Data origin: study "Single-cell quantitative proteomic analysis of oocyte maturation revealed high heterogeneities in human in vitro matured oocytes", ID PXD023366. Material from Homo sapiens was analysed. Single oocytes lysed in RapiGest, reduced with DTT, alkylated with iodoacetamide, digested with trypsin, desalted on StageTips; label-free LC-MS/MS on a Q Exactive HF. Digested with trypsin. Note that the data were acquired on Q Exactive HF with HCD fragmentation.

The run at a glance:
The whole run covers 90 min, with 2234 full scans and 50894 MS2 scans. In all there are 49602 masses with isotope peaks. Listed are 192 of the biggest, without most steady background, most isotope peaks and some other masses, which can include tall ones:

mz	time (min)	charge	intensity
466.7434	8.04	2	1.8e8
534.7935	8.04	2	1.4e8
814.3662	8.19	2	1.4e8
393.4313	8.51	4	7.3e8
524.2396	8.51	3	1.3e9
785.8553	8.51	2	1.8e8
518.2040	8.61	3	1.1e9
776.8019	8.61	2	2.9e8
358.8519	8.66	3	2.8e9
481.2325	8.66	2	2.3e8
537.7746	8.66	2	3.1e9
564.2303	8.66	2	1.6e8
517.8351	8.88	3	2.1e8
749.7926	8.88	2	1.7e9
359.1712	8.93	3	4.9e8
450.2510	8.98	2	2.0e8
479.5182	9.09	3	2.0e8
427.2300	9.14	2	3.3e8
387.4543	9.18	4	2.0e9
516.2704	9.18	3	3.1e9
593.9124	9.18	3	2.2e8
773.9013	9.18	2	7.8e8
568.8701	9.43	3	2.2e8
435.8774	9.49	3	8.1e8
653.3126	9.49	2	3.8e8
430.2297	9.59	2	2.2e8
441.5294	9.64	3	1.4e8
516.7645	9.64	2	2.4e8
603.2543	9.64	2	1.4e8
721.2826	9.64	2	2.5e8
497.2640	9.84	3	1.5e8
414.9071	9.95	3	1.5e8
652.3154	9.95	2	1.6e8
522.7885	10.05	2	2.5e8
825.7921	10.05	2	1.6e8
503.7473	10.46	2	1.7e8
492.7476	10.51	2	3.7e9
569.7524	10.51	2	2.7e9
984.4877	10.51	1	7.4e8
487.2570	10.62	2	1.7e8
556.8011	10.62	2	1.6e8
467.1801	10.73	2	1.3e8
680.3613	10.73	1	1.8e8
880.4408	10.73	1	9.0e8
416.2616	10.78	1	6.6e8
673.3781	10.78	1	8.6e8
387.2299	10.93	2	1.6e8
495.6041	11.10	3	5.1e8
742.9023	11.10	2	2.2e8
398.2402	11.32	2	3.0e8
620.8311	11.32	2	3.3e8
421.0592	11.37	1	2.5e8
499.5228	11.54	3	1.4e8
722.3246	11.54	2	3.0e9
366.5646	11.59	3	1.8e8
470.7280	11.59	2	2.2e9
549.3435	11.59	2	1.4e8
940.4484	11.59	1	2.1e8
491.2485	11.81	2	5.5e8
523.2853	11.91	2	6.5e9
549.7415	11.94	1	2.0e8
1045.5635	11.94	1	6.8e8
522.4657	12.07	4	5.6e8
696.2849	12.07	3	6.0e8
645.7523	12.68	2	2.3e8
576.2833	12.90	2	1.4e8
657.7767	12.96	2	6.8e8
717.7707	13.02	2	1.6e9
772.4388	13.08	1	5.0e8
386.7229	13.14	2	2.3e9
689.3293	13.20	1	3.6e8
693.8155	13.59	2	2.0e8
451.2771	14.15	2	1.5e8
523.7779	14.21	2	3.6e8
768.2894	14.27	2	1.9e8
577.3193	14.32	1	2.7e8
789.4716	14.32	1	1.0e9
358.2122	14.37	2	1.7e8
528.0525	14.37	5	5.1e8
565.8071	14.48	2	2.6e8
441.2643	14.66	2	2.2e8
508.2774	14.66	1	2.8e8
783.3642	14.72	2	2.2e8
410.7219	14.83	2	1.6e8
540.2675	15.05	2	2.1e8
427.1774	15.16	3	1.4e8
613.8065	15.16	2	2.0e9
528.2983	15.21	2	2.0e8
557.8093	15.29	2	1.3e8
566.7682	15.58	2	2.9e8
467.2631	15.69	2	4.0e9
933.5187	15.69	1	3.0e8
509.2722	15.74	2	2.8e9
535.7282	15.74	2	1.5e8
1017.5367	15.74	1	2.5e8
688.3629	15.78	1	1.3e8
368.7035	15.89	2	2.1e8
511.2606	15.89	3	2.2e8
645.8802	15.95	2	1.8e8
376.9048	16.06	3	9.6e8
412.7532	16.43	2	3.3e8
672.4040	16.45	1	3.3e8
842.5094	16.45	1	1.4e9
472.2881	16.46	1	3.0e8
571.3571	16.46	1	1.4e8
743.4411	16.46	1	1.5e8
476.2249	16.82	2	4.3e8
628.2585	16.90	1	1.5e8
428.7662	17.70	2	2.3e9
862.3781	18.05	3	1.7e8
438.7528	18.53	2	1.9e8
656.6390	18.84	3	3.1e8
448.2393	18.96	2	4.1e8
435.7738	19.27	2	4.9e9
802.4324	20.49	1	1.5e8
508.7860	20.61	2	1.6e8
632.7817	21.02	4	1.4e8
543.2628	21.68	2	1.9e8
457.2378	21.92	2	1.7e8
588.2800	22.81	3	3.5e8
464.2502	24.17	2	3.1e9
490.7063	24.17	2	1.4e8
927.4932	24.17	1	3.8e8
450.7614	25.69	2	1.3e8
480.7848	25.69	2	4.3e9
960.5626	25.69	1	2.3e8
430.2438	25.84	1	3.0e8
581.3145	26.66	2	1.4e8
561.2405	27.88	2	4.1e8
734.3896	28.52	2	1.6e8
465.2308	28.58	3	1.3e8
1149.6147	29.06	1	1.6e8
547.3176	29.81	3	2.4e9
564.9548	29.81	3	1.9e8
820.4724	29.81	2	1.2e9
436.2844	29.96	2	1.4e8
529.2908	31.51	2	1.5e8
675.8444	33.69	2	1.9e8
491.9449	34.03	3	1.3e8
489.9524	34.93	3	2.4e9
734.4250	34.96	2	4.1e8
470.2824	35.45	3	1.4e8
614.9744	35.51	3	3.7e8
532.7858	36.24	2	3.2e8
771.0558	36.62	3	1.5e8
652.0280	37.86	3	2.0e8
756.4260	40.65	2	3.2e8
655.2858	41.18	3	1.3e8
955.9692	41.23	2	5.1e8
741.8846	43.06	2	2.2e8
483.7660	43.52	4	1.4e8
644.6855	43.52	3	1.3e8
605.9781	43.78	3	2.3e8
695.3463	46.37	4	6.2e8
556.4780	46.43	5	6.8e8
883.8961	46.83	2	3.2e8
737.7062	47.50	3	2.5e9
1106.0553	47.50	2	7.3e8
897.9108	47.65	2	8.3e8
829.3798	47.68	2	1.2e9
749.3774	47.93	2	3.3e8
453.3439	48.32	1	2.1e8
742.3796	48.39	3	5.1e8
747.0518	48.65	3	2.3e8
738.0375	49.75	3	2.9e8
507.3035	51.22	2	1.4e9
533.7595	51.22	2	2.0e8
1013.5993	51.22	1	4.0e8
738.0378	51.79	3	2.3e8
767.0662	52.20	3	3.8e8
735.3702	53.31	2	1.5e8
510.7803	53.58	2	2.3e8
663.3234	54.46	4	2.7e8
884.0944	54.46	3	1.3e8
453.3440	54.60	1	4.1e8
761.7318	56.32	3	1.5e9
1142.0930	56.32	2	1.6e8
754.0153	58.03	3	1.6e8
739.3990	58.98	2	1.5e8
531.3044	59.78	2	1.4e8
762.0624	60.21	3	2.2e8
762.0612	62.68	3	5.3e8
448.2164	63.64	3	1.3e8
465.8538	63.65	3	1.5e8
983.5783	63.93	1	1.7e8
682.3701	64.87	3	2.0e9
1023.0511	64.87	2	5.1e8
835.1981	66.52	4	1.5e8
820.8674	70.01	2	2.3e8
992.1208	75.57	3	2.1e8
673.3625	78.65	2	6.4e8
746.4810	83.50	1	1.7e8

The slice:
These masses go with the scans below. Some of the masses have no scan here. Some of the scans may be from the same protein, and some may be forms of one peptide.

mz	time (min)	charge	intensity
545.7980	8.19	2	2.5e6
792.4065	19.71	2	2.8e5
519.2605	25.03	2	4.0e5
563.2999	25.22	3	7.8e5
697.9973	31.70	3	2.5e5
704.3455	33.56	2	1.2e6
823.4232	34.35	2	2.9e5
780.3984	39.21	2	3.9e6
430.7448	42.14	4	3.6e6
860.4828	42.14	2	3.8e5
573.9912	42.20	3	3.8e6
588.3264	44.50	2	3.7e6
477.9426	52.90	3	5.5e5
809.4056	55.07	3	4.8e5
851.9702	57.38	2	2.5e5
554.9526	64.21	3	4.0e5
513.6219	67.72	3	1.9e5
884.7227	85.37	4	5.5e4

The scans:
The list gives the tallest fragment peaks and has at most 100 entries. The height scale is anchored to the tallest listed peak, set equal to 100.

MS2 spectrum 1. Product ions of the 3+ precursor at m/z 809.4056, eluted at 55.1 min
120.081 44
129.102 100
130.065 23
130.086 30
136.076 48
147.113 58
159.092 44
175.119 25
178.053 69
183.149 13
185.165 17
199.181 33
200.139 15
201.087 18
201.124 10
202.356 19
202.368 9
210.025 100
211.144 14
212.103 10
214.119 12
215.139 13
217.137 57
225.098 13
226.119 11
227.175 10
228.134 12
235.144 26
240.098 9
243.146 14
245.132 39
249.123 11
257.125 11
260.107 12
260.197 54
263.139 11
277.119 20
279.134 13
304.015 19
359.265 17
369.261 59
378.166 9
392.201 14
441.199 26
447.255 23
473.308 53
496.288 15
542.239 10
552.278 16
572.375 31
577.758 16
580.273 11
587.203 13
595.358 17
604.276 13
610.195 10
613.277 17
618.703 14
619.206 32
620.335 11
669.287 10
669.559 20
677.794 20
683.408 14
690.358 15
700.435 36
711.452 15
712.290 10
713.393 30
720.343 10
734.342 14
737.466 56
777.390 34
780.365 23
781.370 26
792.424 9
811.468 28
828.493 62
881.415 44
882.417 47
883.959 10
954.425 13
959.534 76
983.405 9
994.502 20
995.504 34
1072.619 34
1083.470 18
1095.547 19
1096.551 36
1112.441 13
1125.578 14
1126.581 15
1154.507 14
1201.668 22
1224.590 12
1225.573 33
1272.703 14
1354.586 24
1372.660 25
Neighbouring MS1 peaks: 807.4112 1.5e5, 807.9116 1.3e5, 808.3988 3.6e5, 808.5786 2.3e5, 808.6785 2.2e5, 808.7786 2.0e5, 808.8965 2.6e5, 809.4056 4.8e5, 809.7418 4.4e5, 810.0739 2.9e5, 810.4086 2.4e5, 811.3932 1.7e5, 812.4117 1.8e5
Proposed peptides:
* KNPGVGNGDDEAAELMQQVNVLK (prob. 0.99)
Protein: Microtubule-associated protein RP/EB family member 1 (MAPRE1, Q15691)
Matched peaks: 129.102 = y1-H2O, 959.534 = y8, 828.493 = y7, 147.113 = y1, 260.197 = y2, 473.308 = y4, 700.435 = y6, 1072.619 = y9, 572.375 = y5, 130.086 = y1-NH3, 811.468 = y7-NH3, 1354.586 = b14, 1201.668 = y10, 677.794 = b14++, 1083.470 = b11, 613.277 = b13++, 359.265 = y3, 577.758 = b12++, 496.288 = b5, 1154.507 = b12, 243.146 = b2, 1272.703 = y11, 683.408 = y6-NH3, 734.342 = b15++, 604.276 = b13-H2O++, 954.425 = b10, 214.119 = int. GVG, 226.119 = b2-NH3, 669.287 = b14-NH3++, 542.239 = b11++

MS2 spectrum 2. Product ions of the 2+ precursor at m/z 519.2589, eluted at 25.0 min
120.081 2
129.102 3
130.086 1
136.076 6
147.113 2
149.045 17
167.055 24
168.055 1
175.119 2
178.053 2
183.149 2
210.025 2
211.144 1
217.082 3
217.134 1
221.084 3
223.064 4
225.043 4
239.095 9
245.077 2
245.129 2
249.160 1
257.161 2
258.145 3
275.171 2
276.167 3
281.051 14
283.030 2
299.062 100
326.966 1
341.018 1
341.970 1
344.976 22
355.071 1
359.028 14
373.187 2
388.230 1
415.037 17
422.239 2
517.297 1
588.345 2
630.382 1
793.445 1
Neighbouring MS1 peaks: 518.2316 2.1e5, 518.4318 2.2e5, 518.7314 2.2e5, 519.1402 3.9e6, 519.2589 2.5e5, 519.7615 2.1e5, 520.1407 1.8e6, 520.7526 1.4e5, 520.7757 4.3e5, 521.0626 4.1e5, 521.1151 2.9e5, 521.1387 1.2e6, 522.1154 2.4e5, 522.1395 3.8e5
Proposed peptides:
* DEYIEQLK (prob. 0.70)
* DEYIELQK (prob. 0.20)
Protein: Cytoskeleton-associated protein 5 (CKAP5, Q14008), if the peptide is right
Matched peaks (top candidate): 136.076 = Y immonium, 217.082 = a2, 129.102 = y1-H2O, 147.113 = y1, 245.077 = b2, 630.382 = y5, 793.445 = y6, 130.086 = y1-NH3, 517.297 = y4

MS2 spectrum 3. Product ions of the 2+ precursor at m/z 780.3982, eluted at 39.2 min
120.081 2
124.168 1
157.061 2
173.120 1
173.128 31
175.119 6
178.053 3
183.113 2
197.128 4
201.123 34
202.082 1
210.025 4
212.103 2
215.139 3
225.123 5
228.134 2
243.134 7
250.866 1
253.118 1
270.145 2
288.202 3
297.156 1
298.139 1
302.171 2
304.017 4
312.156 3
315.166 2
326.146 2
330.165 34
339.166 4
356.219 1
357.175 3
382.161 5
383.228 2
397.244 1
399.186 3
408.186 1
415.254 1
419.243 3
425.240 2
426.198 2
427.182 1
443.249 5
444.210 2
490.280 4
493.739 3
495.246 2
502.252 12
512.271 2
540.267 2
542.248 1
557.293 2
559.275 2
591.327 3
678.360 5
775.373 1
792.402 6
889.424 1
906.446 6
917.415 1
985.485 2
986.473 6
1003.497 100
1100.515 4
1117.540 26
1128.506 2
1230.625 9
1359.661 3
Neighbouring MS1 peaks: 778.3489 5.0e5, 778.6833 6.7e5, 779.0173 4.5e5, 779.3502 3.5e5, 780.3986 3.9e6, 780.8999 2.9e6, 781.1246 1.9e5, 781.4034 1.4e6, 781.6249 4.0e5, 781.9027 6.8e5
Proposed peptides:
* SLELNPNNSTAMLR (prob. 0.99)
Protein: Protein SGT1 homolog (SUGT1, Q9Y2Z0)
Matched peaks: 1003.497 = y9, 330.165 = b3, 201.123 = b2, 173.128 = a2, 1117.540 = y10, 502.252 = y9++, 1230.625 = y11, 243.134 = int. LE, 906.446 = y8, 175.119 = y1, 792.402 = y7, 986.473 = y9-NH3, 678.360 = y6, 443.249 = b4, 225.123 = int. LE-H2O, 339.166 = int. ELN-H2O, 490.280 = y4, 1100.515 = y10-NH3, 419.243 = y3, 591.327 = y5, 215.139 = int. LE-CO, 288.202 = y2, 357.175 = int. ELN, 1359.661 = y12, 493.739 = y9-NH3++, 312.156 = b3-H2O, 228.134 = int. LN, 212.103 = int. NP, 557.293 = b5, 540.267 = b5-NH3, 425.240 = b4-H2O, 183.113 = b2-H2O, 326.146 = int. NPN, 985.485 = y9-H2O, 302.171 = a3, 559.275 = y10++, 202.082 = int. NS, 415.254 = a4, 356.219 = int. LEL, 775.373 = y7-NH3, 889.424 = y8-NH3

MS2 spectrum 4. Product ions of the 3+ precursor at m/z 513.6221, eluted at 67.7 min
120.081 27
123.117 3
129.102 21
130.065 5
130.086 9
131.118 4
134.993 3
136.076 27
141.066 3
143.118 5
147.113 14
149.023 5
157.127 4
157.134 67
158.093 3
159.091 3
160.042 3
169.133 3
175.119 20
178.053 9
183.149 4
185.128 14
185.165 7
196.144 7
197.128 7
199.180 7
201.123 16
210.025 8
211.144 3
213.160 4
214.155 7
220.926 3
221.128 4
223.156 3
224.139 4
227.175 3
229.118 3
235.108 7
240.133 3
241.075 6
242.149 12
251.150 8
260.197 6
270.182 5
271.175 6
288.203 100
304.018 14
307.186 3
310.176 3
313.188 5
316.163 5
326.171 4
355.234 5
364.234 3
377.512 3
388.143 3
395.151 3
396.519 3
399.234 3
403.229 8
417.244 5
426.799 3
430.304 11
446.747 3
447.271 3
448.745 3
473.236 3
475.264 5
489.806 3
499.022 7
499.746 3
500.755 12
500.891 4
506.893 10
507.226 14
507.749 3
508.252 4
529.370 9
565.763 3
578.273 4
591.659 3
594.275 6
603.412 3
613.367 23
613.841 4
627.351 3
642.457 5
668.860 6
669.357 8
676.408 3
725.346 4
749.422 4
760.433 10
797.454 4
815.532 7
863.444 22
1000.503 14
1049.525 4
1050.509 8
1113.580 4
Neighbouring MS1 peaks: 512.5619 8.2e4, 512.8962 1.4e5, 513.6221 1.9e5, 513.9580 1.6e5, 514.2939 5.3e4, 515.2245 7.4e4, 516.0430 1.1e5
Proposed peptides:
* ALQLLHCFPLDIR (prob. 0.99)
Protein: Ubiquitin-like modifier-activating enzyme 6 (UBA6, A0AVT1)
Matched peaks: 288.203 = y2, 157.134 = a2, 120.081 = F immonium, 613.367 = y5, 863.444 = y7, 175.119 = y1, 201.123 = int. LD-CO, 185.128 = b2, 1000.503 = y8, 242.149 = int. LQ, 500.755 = y8++, 760.433 = y6, 669.357 = y11-NH3++, 403.229 = y3, 251.150 = int. LH, 199.180 = int. LL-CO, 214.155 = int. LQ-CO, 668.860 = y11-H2O++, 241.075 = int. HC, 271.175 = y2-NH3, 313.188 = b3, 355.234 = int. LQL, 183.149 = int. PL-CO, 1113.580 = y9, 613.841 = y10++, 326.171 = int. PLD, 211.144 = int. PL, 388.143 = int. HCF, 223.156 = int. LH-CO, 364.234 = int. LLH, 229.118 = int. LD, 473.236 = int. FPLD, 307.186 = y5++, 227.175 = int. LL, 676.408 = b6, 158.093 = y1-NH3

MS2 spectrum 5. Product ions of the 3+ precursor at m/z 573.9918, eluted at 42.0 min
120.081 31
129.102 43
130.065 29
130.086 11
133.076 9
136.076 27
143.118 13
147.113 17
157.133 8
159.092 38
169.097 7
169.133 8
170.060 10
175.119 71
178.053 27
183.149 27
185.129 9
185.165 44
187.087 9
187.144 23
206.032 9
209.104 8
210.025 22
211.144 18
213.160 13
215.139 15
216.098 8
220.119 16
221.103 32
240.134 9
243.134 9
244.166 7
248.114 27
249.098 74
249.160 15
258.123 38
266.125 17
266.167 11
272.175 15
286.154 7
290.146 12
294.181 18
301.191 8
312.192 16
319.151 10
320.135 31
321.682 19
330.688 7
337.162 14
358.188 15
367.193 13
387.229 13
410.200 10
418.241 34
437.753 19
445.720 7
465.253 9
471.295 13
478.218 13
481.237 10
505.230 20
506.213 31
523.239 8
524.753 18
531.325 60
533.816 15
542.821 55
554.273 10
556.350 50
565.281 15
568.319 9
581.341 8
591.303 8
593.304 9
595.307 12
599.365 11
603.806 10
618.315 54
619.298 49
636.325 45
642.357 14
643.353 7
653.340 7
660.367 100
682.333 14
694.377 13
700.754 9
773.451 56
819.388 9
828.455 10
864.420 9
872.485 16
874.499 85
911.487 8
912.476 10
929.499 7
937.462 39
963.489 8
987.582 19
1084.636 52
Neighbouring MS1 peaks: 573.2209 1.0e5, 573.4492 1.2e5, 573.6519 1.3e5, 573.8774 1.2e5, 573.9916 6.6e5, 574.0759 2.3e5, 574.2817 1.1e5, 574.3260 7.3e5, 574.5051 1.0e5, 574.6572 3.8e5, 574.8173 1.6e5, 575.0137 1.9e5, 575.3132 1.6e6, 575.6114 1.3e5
Proposed peptides:
* QHAWLPLTIEIKDR (prob. 0.99)
Protein: T-cell leukemia/lymphoma protein 1A (TCL1A, P56279)
Matched peaks: 660.367 = y5, 874.499 = y7, 249.098 = b2-NH3, 175.119 = y1, 531.325 = y4, 773.451 = y6, 542.821 = y9++, 618.315 = b5-H2O, 1084.636 = y9, 619.298 = b5-NH3, 636.325 = b5, 258.123 = int. AW, 159.092 = W immonium, 418.241 = y3, 320.135 = b3-NH3, 506.213 = b4-NH3, 183.149 = int. LP-CO, 248.114 = b2-H2O, 187.144 = int. LT-CO, 505.230 = b4-H2O, 437.753 = y7++, 321.682 = y5-H2O++, 987.582 = y8, 294.181 = int. PLT-H2O, 211.144 = int. LP, 266.125 = b2, 312.192 = int. PLT, 533.816 = y9-H2O++, 215.139 = int. LT, 358.188 = b6-H2O++, 642.357 = y5-H2O, 337.162 = b3, 387.229 = y6++, 367.193 = b6++, 290.146 = y2, 599.365 = y10++, 266.167 = y4++, 319.151 = b3-H2O, 828.455 = b7-H2O, 243.134 = int. IE, 568.319 = parent-NH3+++, 465.253 = b8-H2O++, 209.104 = int. HA, 523.239 = b4, 330.688 = y5++, 929.499 = b8-H2O

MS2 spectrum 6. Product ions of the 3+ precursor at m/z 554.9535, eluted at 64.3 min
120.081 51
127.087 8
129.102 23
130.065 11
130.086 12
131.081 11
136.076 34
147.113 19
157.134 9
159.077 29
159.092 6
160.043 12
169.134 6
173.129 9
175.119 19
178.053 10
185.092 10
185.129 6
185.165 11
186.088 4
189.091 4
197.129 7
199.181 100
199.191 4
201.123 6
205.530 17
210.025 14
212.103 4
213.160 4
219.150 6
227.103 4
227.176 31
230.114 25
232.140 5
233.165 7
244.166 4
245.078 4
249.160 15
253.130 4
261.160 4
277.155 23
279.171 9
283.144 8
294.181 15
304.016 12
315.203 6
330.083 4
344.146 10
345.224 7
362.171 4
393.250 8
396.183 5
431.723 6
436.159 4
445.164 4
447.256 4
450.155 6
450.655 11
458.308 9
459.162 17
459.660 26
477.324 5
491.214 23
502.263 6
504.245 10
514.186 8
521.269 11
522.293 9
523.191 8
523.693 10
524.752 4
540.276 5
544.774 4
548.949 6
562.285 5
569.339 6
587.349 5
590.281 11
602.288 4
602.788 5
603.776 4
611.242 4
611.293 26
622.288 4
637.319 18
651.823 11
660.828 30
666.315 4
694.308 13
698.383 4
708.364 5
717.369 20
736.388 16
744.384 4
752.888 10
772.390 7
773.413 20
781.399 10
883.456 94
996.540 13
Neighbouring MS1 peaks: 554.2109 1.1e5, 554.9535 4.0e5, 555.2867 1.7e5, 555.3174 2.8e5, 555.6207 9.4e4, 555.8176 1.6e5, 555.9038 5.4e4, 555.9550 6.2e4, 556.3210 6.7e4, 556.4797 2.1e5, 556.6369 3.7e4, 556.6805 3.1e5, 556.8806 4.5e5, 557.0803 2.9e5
Proposed peptides:
* TGAIVDVPVGEELLGR with a potassium ion in place of a proton (+37.956 Da) (unlocalised) (prob. 0.90)
Protein: ATP synthase F(1) complex subunit alpha, mitochondrial (ATP5F1A, P25705)
Matched peaks: 660.828 = y12++, 159.077 = b2, 611.293 = y11++, 230.114 = b3, 773.413 = y7, 717.369 = y13++, 175.119 = y1, 294.181 = y5++, 694.308 = b7, 131.081 = a2, 651.823 = y12-H2O++, 521.269 = y15+++, 781.399 = y15++, 752.888 = y14++, 458.308 = y4, 345.224 = y3, 772.390 = y15-H2O++, 569.339 = y5-H2O, 548.949 = parent-H2O+++, 502.263 = y14+++, 232.140 = y2, 587.349 = y5, 602.788 = y11-NH3++, 708.364 = y13-H2O++, 698.383 = y6-H2O, 744.384 = y14-NH3++, 212.103 = b3-H2O, 602.288 = y11-H2O++

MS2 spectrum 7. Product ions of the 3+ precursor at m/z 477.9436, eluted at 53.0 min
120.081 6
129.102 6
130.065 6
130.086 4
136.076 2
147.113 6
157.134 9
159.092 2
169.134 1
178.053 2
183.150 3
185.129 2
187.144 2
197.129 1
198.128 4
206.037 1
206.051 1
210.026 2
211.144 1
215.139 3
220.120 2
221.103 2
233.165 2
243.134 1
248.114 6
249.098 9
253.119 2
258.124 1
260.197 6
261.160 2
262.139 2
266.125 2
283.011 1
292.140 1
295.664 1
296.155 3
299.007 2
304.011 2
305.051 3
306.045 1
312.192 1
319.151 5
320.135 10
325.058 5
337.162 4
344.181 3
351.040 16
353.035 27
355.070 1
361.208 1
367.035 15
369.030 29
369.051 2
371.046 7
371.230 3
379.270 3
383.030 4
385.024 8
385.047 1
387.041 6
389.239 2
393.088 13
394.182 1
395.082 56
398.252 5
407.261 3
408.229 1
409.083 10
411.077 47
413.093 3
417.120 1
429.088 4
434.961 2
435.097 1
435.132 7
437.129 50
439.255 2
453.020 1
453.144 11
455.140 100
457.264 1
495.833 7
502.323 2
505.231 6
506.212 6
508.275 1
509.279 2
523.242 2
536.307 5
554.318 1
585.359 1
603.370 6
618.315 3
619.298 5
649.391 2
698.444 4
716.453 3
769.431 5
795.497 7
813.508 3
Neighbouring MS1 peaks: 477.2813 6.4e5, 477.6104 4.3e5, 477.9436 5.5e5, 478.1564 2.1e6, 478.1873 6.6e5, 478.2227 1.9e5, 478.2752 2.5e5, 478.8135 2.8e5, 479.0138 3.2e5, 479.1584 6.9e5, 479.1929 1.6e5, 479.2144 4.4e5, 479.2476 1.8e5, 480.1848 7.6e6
Proposed peptides:
* (-17.03)-QHAWLPLTIEIK (prob. 0.90)
Protein: T-cell leukemia/lymphoma protein 1A (TCL1A, P56279)
Matched peaks: 320.135 = b3, 249.098 = b2, 795.497 = y7-H2O, 129.102 = y1-H2O, 506.212 = b4, 260.197 = y2, 147.113 = y1, 603.370 = y5, 398.252 = y7-H2O++, 619.298 = b5, 698.444 = y6-H2O, 130.086 = y1-NH3, 371.230 = y3-H2O, 813.508 = y7, 407.261 = y7++, 716.453 = y6, 159.092 = W immonium, 221.103 = a2, 389.239 = y3, 502.323 = y4, 585.359 = y5-H2O, 292.140 = a3

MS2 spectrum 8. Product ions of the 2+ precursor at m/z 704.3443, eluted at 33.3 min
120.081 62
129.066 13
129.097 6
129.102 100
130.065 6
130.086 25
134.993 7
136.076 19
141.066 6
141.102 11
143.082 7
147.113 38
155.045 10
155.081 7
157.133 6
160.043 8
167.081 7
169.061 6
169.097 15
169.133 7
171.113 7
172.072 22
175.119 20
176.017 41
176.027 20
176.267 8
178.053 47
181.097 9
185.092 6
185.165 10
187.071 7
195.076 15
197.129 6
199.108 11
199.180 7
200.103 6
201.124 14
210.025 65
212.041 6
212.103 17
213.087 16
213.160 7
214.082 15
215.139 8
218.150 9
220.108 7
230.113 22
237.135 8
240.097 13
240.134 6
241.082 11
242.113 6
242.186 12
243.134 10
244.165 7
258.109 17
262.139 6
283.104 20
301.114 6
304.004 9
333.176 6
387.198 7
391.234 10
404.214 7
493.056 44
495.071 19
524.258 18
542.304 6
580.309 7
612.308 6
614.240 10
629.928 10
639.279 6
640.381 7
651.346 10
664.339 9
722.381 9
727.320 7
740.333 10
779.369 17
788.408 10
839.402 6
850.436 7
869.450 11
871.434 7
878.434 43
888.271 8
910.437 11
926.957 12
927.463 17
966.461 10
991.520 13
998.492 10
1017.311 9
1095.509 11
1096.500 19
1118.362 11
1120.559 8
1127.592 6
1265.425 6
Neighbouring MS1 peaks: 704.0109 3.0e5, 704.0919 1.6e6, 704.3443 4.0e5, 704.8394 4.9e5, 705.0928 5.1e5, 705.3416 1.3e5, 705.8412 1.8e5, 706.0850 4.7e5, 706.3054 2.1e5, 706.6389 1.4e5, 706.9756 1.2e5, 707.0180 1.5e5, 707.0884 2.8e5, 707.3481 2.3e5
Proposed peptides:
* PTLGEAVTDHPDR (prob. 0.90)
Protein: T-cell leukemia/lymphoma protein 1A (TCL1A, P56279)
Matched peaks: 175.119 = y1, 1096.500 = y10, 524.258 = y4, 910.437 = y8, 199.108 = b2, 740.333 = y6, 181.097 = b2-H2O, 171.113 = a2, 387.198 = y3, 639.279 = y5, 839.402 = y7

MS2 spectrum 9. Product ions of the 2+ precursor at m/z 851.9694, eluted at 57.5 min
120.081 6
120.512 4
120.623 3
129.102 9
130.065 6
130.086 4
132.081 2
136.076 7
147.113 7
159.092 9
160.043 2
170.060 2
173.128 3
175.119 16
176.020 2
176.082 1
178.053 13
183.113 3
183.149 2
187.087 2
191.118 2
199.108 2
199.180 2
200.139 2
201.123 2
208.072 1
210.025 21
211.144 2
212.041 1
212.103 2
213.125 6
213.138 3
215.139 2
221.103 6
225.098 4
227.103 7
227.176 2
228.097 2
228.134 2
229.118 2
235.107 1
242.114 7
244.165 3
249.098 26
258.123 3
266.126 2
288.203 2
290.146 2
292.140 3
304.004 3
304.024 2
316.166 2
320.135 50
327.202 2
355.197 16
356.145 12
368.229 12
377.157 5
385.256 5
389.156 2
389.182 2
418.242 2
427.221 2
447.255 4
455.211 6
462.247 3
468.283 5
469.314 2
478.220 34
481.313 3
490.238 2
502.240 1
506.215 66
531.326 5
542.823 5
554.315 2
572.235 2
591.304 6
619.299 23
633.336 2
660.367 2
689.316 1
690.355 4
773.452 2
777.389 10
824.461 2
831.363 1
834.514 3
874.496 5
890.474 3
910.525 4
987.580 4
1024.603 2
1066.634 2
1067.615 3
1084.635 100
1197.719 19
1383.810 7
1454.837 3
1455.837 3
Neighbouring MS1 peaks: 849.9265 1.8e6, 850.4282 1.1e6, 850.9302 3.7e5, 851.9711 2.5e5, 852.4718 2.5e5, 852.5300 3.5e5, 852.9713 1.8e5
Compared with scan 5, this peptide measures about 17.03 Da lighter. The peaks in common include scan 5's y3, y4, y5, y6, y7, y8, y9 and y9++. Moved by the same mass: that scan's b2 to 249.098, b3 to 320.135, b4 to 506.215, b5 to 619.299.
Proposed peptides:
* (-17.03)-QHAWLPLTIEIKDR (prob. 0.99)
Protein: T-cell leukemia/lymphoma protein 1A (TCL1A, P56279)
Matched peaks: 1084.635 = y9, 506.215 = b4, 320.135 = b3, 478.220 = a4, 249.098 = b2, 619.299 = b5, 1197.719 = y10, 175.119 = y1, 159.092 = W immonium, 1383.810 = y11, 221.103 = a2, 591.304 = a5, 542.823 = y9++, 531.326 = y4, 874.496 = y7, 987.580 = y8, 1067.615 = y9-NH3, 292.140 = a3, 1455.837 = y12 isotope, 1454.837 = y12, 258.123 = int. AW, 660.367 = y5, 773.452 = y6, 211.144 = int. LP, 183.149 = int. LP-CO, 290.146 = y2, 418.242 = y3, 215.139 = int. LT, 1066.634 = y9-H2O, 554.315 = int. PLTIE

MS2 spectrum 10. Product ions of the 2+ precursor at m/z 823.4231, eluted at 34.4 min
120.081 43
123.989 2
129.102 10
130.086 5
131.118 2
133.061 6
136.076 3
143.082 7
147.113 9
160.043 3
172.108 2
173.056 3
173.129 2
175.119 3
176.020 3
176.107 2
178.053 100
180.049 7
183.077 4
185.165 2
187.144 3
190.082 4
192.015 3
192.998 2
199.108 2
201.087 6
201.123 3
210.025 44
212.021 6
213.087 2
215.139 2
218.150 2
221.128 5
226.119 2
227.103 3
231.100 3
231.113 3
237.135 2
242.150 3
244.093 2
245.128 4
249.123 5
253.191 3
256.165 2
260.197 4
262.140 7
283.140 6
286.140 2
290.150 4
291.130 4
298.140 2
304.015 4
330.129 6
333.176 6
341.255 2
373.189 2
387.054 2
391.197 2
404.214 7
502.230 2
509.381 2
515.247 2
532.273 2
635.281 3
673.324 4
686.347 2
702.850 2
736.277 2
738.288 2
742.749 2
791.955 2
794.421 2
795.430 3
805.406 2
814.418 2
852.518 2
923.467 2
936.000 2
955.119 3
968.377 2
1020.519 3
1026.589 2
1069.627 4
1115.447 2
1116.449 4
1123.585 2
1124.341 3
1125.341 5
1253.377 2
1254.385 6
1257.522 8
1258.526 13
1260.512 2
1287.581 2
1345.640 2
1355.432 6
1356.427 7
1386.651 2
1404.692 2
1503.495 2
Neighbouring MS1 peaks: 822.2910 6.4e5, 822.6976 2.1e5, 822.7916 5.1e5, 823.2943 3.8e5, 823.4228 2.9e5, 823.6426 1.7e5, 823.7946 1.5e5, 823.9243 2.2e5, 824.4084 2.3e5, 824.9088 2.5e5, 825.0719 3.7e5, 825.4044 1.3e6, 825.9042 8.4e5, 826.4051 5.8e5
Proposed peptides:
* IQSGHSLEGCFQVIK (prob. 0.60)
Protein: Ubiquitin-like modifier-activating enzyme 6 (UBA6, A0AVT1), if the peptide is right
Matched peaks: 120.081 = F immonium, 129.102 = y1-H2O, 147.113 = y1, 130.086 = y1-NH3, 260.197 = y2, 242.150 = b2, 1123.585 = y10, 1287.581 = b12, 814.418 = parent-H2O++, 702.850 = y13++, 1404.692 = y13, 1386.651 = b13, 341.255 = y3-H2O, 794.421 = y7, 923.467 = y8

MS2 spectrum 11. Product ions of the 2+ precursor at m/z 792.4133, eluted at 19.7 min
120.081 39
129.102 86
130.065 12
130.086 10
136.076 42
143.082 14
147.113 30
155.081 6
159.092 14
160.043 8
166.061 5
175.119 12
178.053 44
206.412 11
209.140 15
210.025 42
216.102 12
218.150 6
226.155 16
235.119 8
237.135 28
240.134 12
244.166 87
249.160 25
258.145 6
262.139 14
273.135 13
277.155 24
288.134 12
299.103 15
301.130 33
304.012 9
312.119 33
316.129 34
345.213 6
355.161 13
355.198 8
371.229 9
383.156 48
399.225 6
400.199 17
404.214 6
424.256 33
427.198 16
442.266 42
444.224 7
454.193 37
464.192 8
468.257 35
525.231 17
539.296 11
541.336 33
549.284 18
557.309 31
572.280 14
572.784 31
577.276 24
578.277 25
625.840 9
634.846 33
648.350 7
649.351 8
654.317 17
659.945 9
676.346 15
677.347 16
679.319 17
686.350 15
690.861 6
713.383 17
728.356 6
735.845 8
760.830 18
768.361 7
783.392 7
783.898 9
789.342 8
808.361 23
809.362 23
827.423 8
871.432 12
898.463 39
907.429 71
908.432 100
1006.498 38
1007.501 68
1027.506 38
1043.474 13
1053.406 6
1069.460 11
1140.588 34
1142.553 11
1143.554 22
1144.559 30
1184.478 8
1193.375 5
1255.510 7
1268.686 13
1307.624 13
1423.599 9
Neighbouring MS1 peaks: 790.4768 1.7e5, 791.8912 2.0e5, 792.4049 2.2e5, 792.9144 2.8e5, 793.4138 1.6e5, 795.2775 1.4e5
Proposed peptides:
* WEKLEGQGDVPTPK (prob. 0.90)
Protein: Protein SGT1 homolog (SUGT1, Q9Y2Z0)
Matched peaks: 244.166 = y2, 129.102 = y1-H2O, 442.266 = y4, 898.463 = y9, 1027.506 = y10, 1140.588 = y11, 316.129 = b2, 424.256 = y4-H2O, 541.336 = y5, 634.846 = y12++, 557.309 = b4, 147.113 = y1, 713.383 = y7, 226.155 = y2-H2O, 427.198 = b3-NH3, 686.350 = b5, 159.092 = W immonium, 1043.474 = b9, 1268.686 = y12, 288.134 = a2, 871.432 = b7, 1142.553 = b10, 539.296 = b4-H2O, 130.086 = y1-NH3, 625.840 = y12-H2O++, 783.898 = parent-NH3++, 371.229 = int. EKL, 444.224 = b3, 345.213 = y3

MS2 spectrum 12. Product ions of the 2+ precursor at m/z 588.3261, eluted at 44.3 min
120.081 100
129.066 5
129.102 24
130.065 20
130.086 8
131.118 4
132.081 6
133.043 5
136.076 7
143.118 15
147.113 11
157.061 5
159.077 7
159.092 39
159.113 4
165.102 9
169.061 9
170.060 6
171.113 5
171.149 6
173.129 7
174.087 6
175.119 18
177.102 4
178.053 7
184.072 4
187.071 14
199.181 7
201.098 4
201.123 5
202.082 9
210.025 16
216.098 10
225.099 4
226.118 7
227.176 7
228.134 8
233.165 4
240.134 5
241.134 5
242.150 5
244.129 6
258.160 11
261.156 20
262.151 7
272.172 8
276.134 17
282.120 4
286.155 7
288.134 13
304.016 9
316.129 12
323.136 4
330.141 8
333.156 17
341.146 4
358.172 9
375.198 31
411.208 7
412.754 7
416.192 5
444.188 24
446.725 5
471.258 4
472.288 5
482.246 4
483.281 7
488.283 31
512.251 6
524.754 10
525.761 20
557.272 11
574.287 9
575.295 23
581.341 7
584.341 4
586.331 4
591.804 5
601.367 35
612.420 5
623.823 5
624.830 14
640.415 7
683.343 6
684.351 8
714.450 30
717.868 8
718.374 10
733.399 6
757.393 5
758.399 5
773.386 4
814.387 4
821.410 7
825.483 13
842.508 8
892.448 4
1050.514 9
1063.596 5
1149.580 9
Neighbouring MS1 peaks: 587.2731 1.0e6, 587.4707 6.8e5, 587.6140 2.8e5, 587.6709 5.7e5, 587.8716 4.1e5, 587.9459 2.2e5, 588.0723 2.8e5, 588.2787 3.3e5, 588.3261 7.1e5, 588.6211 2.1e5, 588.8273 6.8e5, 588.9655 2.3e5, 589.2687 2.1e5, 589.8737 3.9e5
Proposed peptides:
* EGFQLLLNNK (prob. 0.99)
Protein: Regulator of microtubule dynamics protein 3 (RMDN3, Q96TC7)
Matched peaks: 120.081 = F immonium, 601.367 = y5, 488.283 = y4, 375.198 = y3, 714.450 = y6, 129.102 = y1-H2O, 444.188 = b4-H2O, 261.156 = y2, 333.156 = int. GFQ, 187.071 = b2, 825.483 = y7-NH3, 316.129 = b3-H2O, 147.113 = y1, 557.272 = b5-H2O, 358.172 = y3-NH3, 169.061 = b2-H2O, 130.086 = y1-NH3, 842.508 = y7, 159.077 = a2, 244.129 = y2-NH3, 471.258 = y4-NH3, 584.341 = y5-NH3

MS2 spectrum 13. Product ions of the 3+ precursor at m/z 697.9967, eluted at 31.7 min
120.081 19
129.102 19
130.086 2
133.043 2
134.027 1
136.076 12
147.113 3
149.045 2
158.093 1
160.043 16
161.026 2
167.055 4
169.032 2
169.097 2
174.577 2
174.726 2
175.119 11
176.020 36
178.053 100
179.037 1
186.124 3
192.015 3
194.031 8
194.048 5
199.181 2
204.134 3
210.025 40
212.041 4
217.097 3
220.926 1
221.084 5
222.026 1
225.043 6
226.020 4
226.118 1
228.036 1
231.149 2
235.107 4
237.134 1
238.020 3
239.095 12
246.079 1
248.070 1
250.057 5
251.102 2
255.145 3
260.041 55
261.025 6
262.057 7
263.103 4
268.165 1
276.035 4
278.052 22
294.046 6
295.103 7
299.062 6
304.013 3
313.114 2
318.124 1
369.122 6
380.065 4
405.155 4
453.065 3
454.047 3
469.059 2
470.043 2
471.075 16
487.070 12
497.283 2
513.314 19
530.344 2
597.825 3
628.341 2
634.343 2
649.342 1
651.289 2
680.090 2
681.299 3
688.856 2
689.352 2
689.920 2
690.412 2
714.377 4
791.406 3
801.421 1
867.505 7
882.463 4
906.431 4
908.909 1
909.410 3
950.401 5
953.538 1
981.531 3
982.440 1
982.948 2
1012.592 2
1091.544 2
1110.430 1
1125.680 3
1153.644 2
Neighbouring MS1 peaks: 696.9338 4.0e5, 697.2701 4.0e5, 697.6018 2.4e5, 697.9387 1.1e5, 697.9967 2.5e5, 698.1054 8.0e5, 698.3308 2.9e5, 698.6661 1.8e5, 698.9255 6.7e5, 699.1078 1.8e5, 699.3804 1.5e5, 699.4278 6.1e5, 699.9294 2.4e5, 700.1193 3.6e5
Proposed peptides:
* KFFDANYDGKDYDPVAAR (prob. 0.90)
Protein: Microtubule-associated protein RP/EB family member 1 (MAPRE1, Q15691)
Matched peaks: 120.081 = F immonium, 513.314 = y5, 136.076 = Y immonium, 175.119 = y1, 906.431 = y8, 791.406 = y7, 909.410 = y16++ isotope, 982.948 = y17++ isotope, 1091.544 = y10, 651.289 = b11++, 628.341 = y6, 908.909 = y16++, 982.440 = y17++, 158.093 = y1-NH3

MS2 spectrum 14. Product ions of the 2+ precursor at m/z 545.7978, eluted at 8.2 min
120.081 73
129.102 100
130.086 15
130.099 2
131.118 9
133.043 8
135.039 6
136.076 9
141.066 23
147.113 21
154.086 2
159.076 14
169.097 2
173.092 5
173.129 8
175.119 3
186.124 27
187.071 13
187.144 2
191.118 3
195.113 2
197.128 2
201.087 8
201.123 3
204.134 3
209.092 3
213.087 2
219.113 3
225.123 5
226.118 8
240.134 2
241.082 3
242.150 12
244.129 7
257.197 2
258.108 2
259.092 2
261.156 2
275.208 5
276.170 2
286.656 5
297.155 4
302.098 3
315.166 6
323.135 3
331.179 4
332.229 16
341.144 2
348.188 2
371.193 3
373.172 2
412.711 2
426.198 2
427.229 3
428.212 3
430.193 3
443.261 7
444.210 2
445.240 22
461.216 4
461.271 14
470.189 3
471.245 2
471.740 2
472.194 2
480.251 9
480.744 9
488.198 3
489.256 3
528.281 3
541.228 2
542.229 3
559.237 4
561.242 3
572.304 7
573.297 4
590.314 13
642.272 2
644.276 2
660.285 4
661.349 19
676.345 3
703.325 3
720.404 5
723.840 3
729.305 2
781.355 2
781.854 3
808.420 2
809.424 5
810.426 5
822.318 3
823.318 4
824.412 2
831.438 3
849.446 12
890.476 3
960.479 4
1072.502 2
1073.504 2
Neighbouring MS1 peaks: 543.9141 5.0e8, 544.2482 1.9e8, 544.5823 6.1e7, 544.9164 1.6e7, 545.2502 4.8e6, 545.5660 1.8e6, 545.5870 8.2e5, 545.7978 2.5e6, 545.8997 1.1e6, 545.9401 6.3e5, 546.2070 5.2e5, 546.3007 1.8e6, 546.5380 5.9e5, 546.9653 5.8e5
Proposed peptides:
* IQEFKPSNK (prob. 0.99)
Protein: Ubiquitin-like modifier-activating enzyme 6 (UBA6, A0AVT1)
Matched peaks: 129.102 = y1-H2O, 120.081 = F immonium, 445.240 = y4, 147.113 = y1, 130.086 = y1-NH3, 849.446 = y7, 242.150 = b2, 480.744 = y8-NH3++, 480.251 = y8-H2O++, 244.129 = y2-NH3, 315.166 = b5-NH3++, 720.404 = y6, 225.123 = b2-NH3, 960.479 = y8-NH3, 489.256 = y8++, 831.438 = y7-H2O, 371.193 = b3, 427.229 = y4-H2O, 428.212 = y4-NH3, 261.156 = y2, 348.188 = y3

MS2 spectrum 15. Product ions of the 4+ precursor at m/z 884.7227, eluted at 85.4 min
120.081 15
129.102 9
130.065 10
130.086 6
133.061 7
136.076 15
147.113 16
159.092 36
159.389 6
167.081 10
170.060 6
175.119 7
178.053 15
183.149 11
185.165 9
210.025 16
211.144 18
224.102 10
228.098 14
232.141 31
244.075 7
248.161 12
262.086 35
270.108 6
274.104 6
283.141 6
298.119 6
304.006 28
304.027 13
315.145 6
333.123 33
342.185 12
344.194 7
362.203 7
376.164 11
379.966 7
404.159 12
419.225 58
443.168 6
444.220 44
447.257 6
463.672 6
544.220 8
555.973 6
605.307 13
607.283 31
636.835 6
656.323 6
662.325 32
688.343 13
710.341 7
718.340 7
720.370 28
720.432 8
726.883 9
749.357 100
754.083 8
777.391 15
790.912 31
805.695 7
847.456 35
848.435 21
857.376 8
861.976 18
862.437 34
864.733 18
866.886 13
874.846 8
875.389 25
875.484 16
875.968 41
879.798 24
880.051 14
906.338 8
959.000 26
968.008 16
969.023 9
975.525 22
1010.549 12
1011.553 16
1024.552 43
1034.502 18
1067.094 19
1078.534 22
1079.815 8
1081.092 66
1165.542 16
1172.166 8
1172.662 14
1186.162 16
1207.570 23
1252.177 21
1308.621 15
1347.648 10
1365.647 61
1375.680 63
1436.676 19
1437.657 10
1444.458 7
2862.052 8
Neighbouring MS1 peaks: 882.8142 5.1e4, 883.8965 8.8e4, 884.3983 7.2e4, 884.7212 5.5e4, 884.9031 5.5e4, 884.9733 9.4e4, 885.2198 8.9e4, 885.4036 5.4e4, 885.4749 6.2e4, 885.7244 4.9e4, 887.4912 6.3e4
Proposed peptides:
* REDVVLGRPMTPTQIGPSLLPIMWQLYPDGR (prob. 0.99)
Protein: T-cell leukemia/lymphoma protein 1A (TCL1A, P56279)
Matched peaks: 1081.092 = b20++, 1375.680 = y11, 444.220 = y4, 1024.552 = b19++, 875.968 = b16++, 159.092 = W immonium, 847.456 = b15++, 232.141 = y2, 790.912 = b14++, 607.283 = y5, 720.370 = y6, 959.000 = b18-H2O++, 1034.502 = y8, 1186.162 = b22++, 968.008 = b18++, 1165.542 = y9, 136.076 = Y immonium, 688.343 = y11++, 342.185 = int. PIM, 726.883 = b13++, 175.119 = y1, 270.108 = int. PDG, 656.323 = int. PIMWQ

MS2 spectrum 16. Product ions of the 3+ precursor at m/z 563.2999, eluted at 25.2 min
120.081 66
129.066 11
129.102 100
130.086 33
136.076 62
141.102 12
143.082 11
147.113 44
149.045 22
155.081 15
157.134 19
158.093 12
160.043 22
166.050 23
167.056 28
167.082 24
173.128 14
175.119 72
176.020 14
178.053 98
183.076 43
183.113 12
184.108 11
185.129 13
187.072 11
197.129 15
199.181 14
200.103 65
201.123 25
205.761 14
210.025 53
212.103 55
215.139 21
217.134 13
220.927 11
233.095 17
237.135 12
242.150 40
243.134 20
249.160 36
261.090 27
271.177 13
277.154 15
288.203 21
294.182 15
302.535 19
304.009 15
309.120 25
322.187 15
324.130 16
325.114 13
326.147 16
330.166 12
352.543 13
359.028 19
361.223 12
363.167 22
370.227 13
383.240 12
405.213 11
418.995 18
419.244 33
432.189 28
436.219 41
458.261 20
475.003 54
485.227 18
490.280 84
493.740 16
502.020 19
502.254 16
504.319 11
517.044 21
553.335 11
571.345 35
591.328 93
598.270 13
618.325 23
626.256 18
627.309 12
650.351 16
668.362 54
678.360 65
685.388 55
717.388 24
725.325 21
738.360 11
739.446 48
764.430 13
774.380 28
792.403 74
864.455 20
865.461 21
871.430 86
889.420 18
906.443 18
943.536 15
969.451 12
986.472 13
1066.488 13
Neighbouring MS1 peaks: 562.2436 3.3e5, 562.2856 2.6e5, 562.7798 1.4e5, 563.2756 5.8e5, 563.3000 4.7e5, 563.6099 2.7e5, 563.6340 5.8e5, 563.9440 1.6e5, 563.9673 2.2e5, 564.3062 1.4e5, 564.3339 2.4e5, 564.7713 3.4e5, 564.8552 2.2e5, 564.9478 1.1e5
Against scan 3, the neutral mass is about 128.10 Da heavier. Recurring here: scan 3's y2, y3, y4, y5, y6, y7, y8 and y9++. Moved by the same mass: scan 3's b3 to 458.261 (b4 here), b4 to 571.345 (b5 here), b5 to 685.388 (b6 here).
Proposed peptides:
* KSLELNPNNSTAMLR (prob. 0.99)
Protein: Protein SGT1 homolog (SUGT1, Q9Y2Z0)
Matched peaks: 591.328 = y5, 490.280 = y4, 792.403 = y7, 175.119 = y1, 678.360 = y6, 685.388 = b6, 668.362 = b6-NH3, 571.345 = b5, 419.244 = y3, 288.203 = y2, 458.261 = b4, 906.443 = y8, 889.420 = y8-NH3, 326.147 = int. NPN, 493.740 = y9-NH3++, 502.254 = y9++, 764.430 = b7-H2O, 271.177 = y2-NH3, 986.472 = y9-NH3, 158.093 = y1-NH3, 330.166 = int. SLE, 553.335 = b5-H2O

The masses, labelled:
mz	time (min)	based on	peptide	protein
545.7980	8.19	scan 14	IQEFKPSNK	UBA6
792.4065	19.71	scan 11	WEKLEGQGDVPTPK	SUGT1
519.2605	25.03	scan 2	DEYIEQLK (uncertain)	CKAP5, if the peptide is right
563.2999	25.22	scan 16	KSLELNPNNSTAMLR	SUGT1
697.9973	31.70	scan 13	KFFDANYDGKDYDPVAAR	MAPRE1
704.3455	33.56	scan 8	PTLGEAVTDHPDR	TCL1A
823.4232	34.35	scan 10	IQSGHSLEGCFQVIK (uncertain)	UBA6, if the peptide is right
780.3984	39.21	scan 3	SLELNPNNSTAMLR	SUGT1
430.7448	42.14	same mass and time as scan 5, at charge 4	QHAWLPLTIEIKDR	TCL1A
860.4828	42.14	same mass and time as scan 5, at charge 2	QHAWLPLTIEIKDR	TCL1A
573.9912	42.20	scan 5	QHAWLPLTIEIKDR	TCL1A
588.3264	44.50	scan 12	EGFQLLLNNK	RMDN3
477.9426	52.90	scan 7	(-17.03)-QHAWLPLTIEIK	TCL1A
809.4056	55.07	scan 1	KNPGVGNGDDEAAELMQQVNVLK	MAPRE1
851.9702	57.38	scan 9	(-17.03)-QHAWLPLTIEIKDR	TCL1A
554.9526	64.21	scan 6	TGAIVDVPVGEELLGR, carrying a potassium ion in place of a proton (+37.956 Da) at an undetermined site	ATP5F1A
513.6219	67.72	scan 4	ALQLLHCFPLDIR	UBA6
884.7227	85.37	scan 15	REDVVLGRPMTPTQIGPSLLPIMWQLYPDGR	TCL1A

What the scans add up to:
- Scans 1 and 13: 2 peptides of Microtubule-associated protein RP/EB family member 1 (MAPRE1, Q15691). These scans cover residues 113-130 and 182-204 of its 268 residues.
- Scans 3, 11 and 16: 3 peptides of Protein SGT1 homolog (SUGT1, Q9Y2Z0). These scans cover residues 70-84 and 254-267 of its 365 residues.
- Scans 4 and 14: 2 peptides of Ubiquitin-like modifier-activating enzyme 6 (UBA6, A0AVT1). These scans cover residues 715-727 and 792-800 of its 1052 residues. Scan 10 may belong here too.
- Scans 5, 7, 8, 9 and 15: 4 peptides of T-cell leukemia/lymphoma protein 1A (TCL1A, P56279). These scans cover residues 5-17, 31-44 and 53-83 of its 114 residues.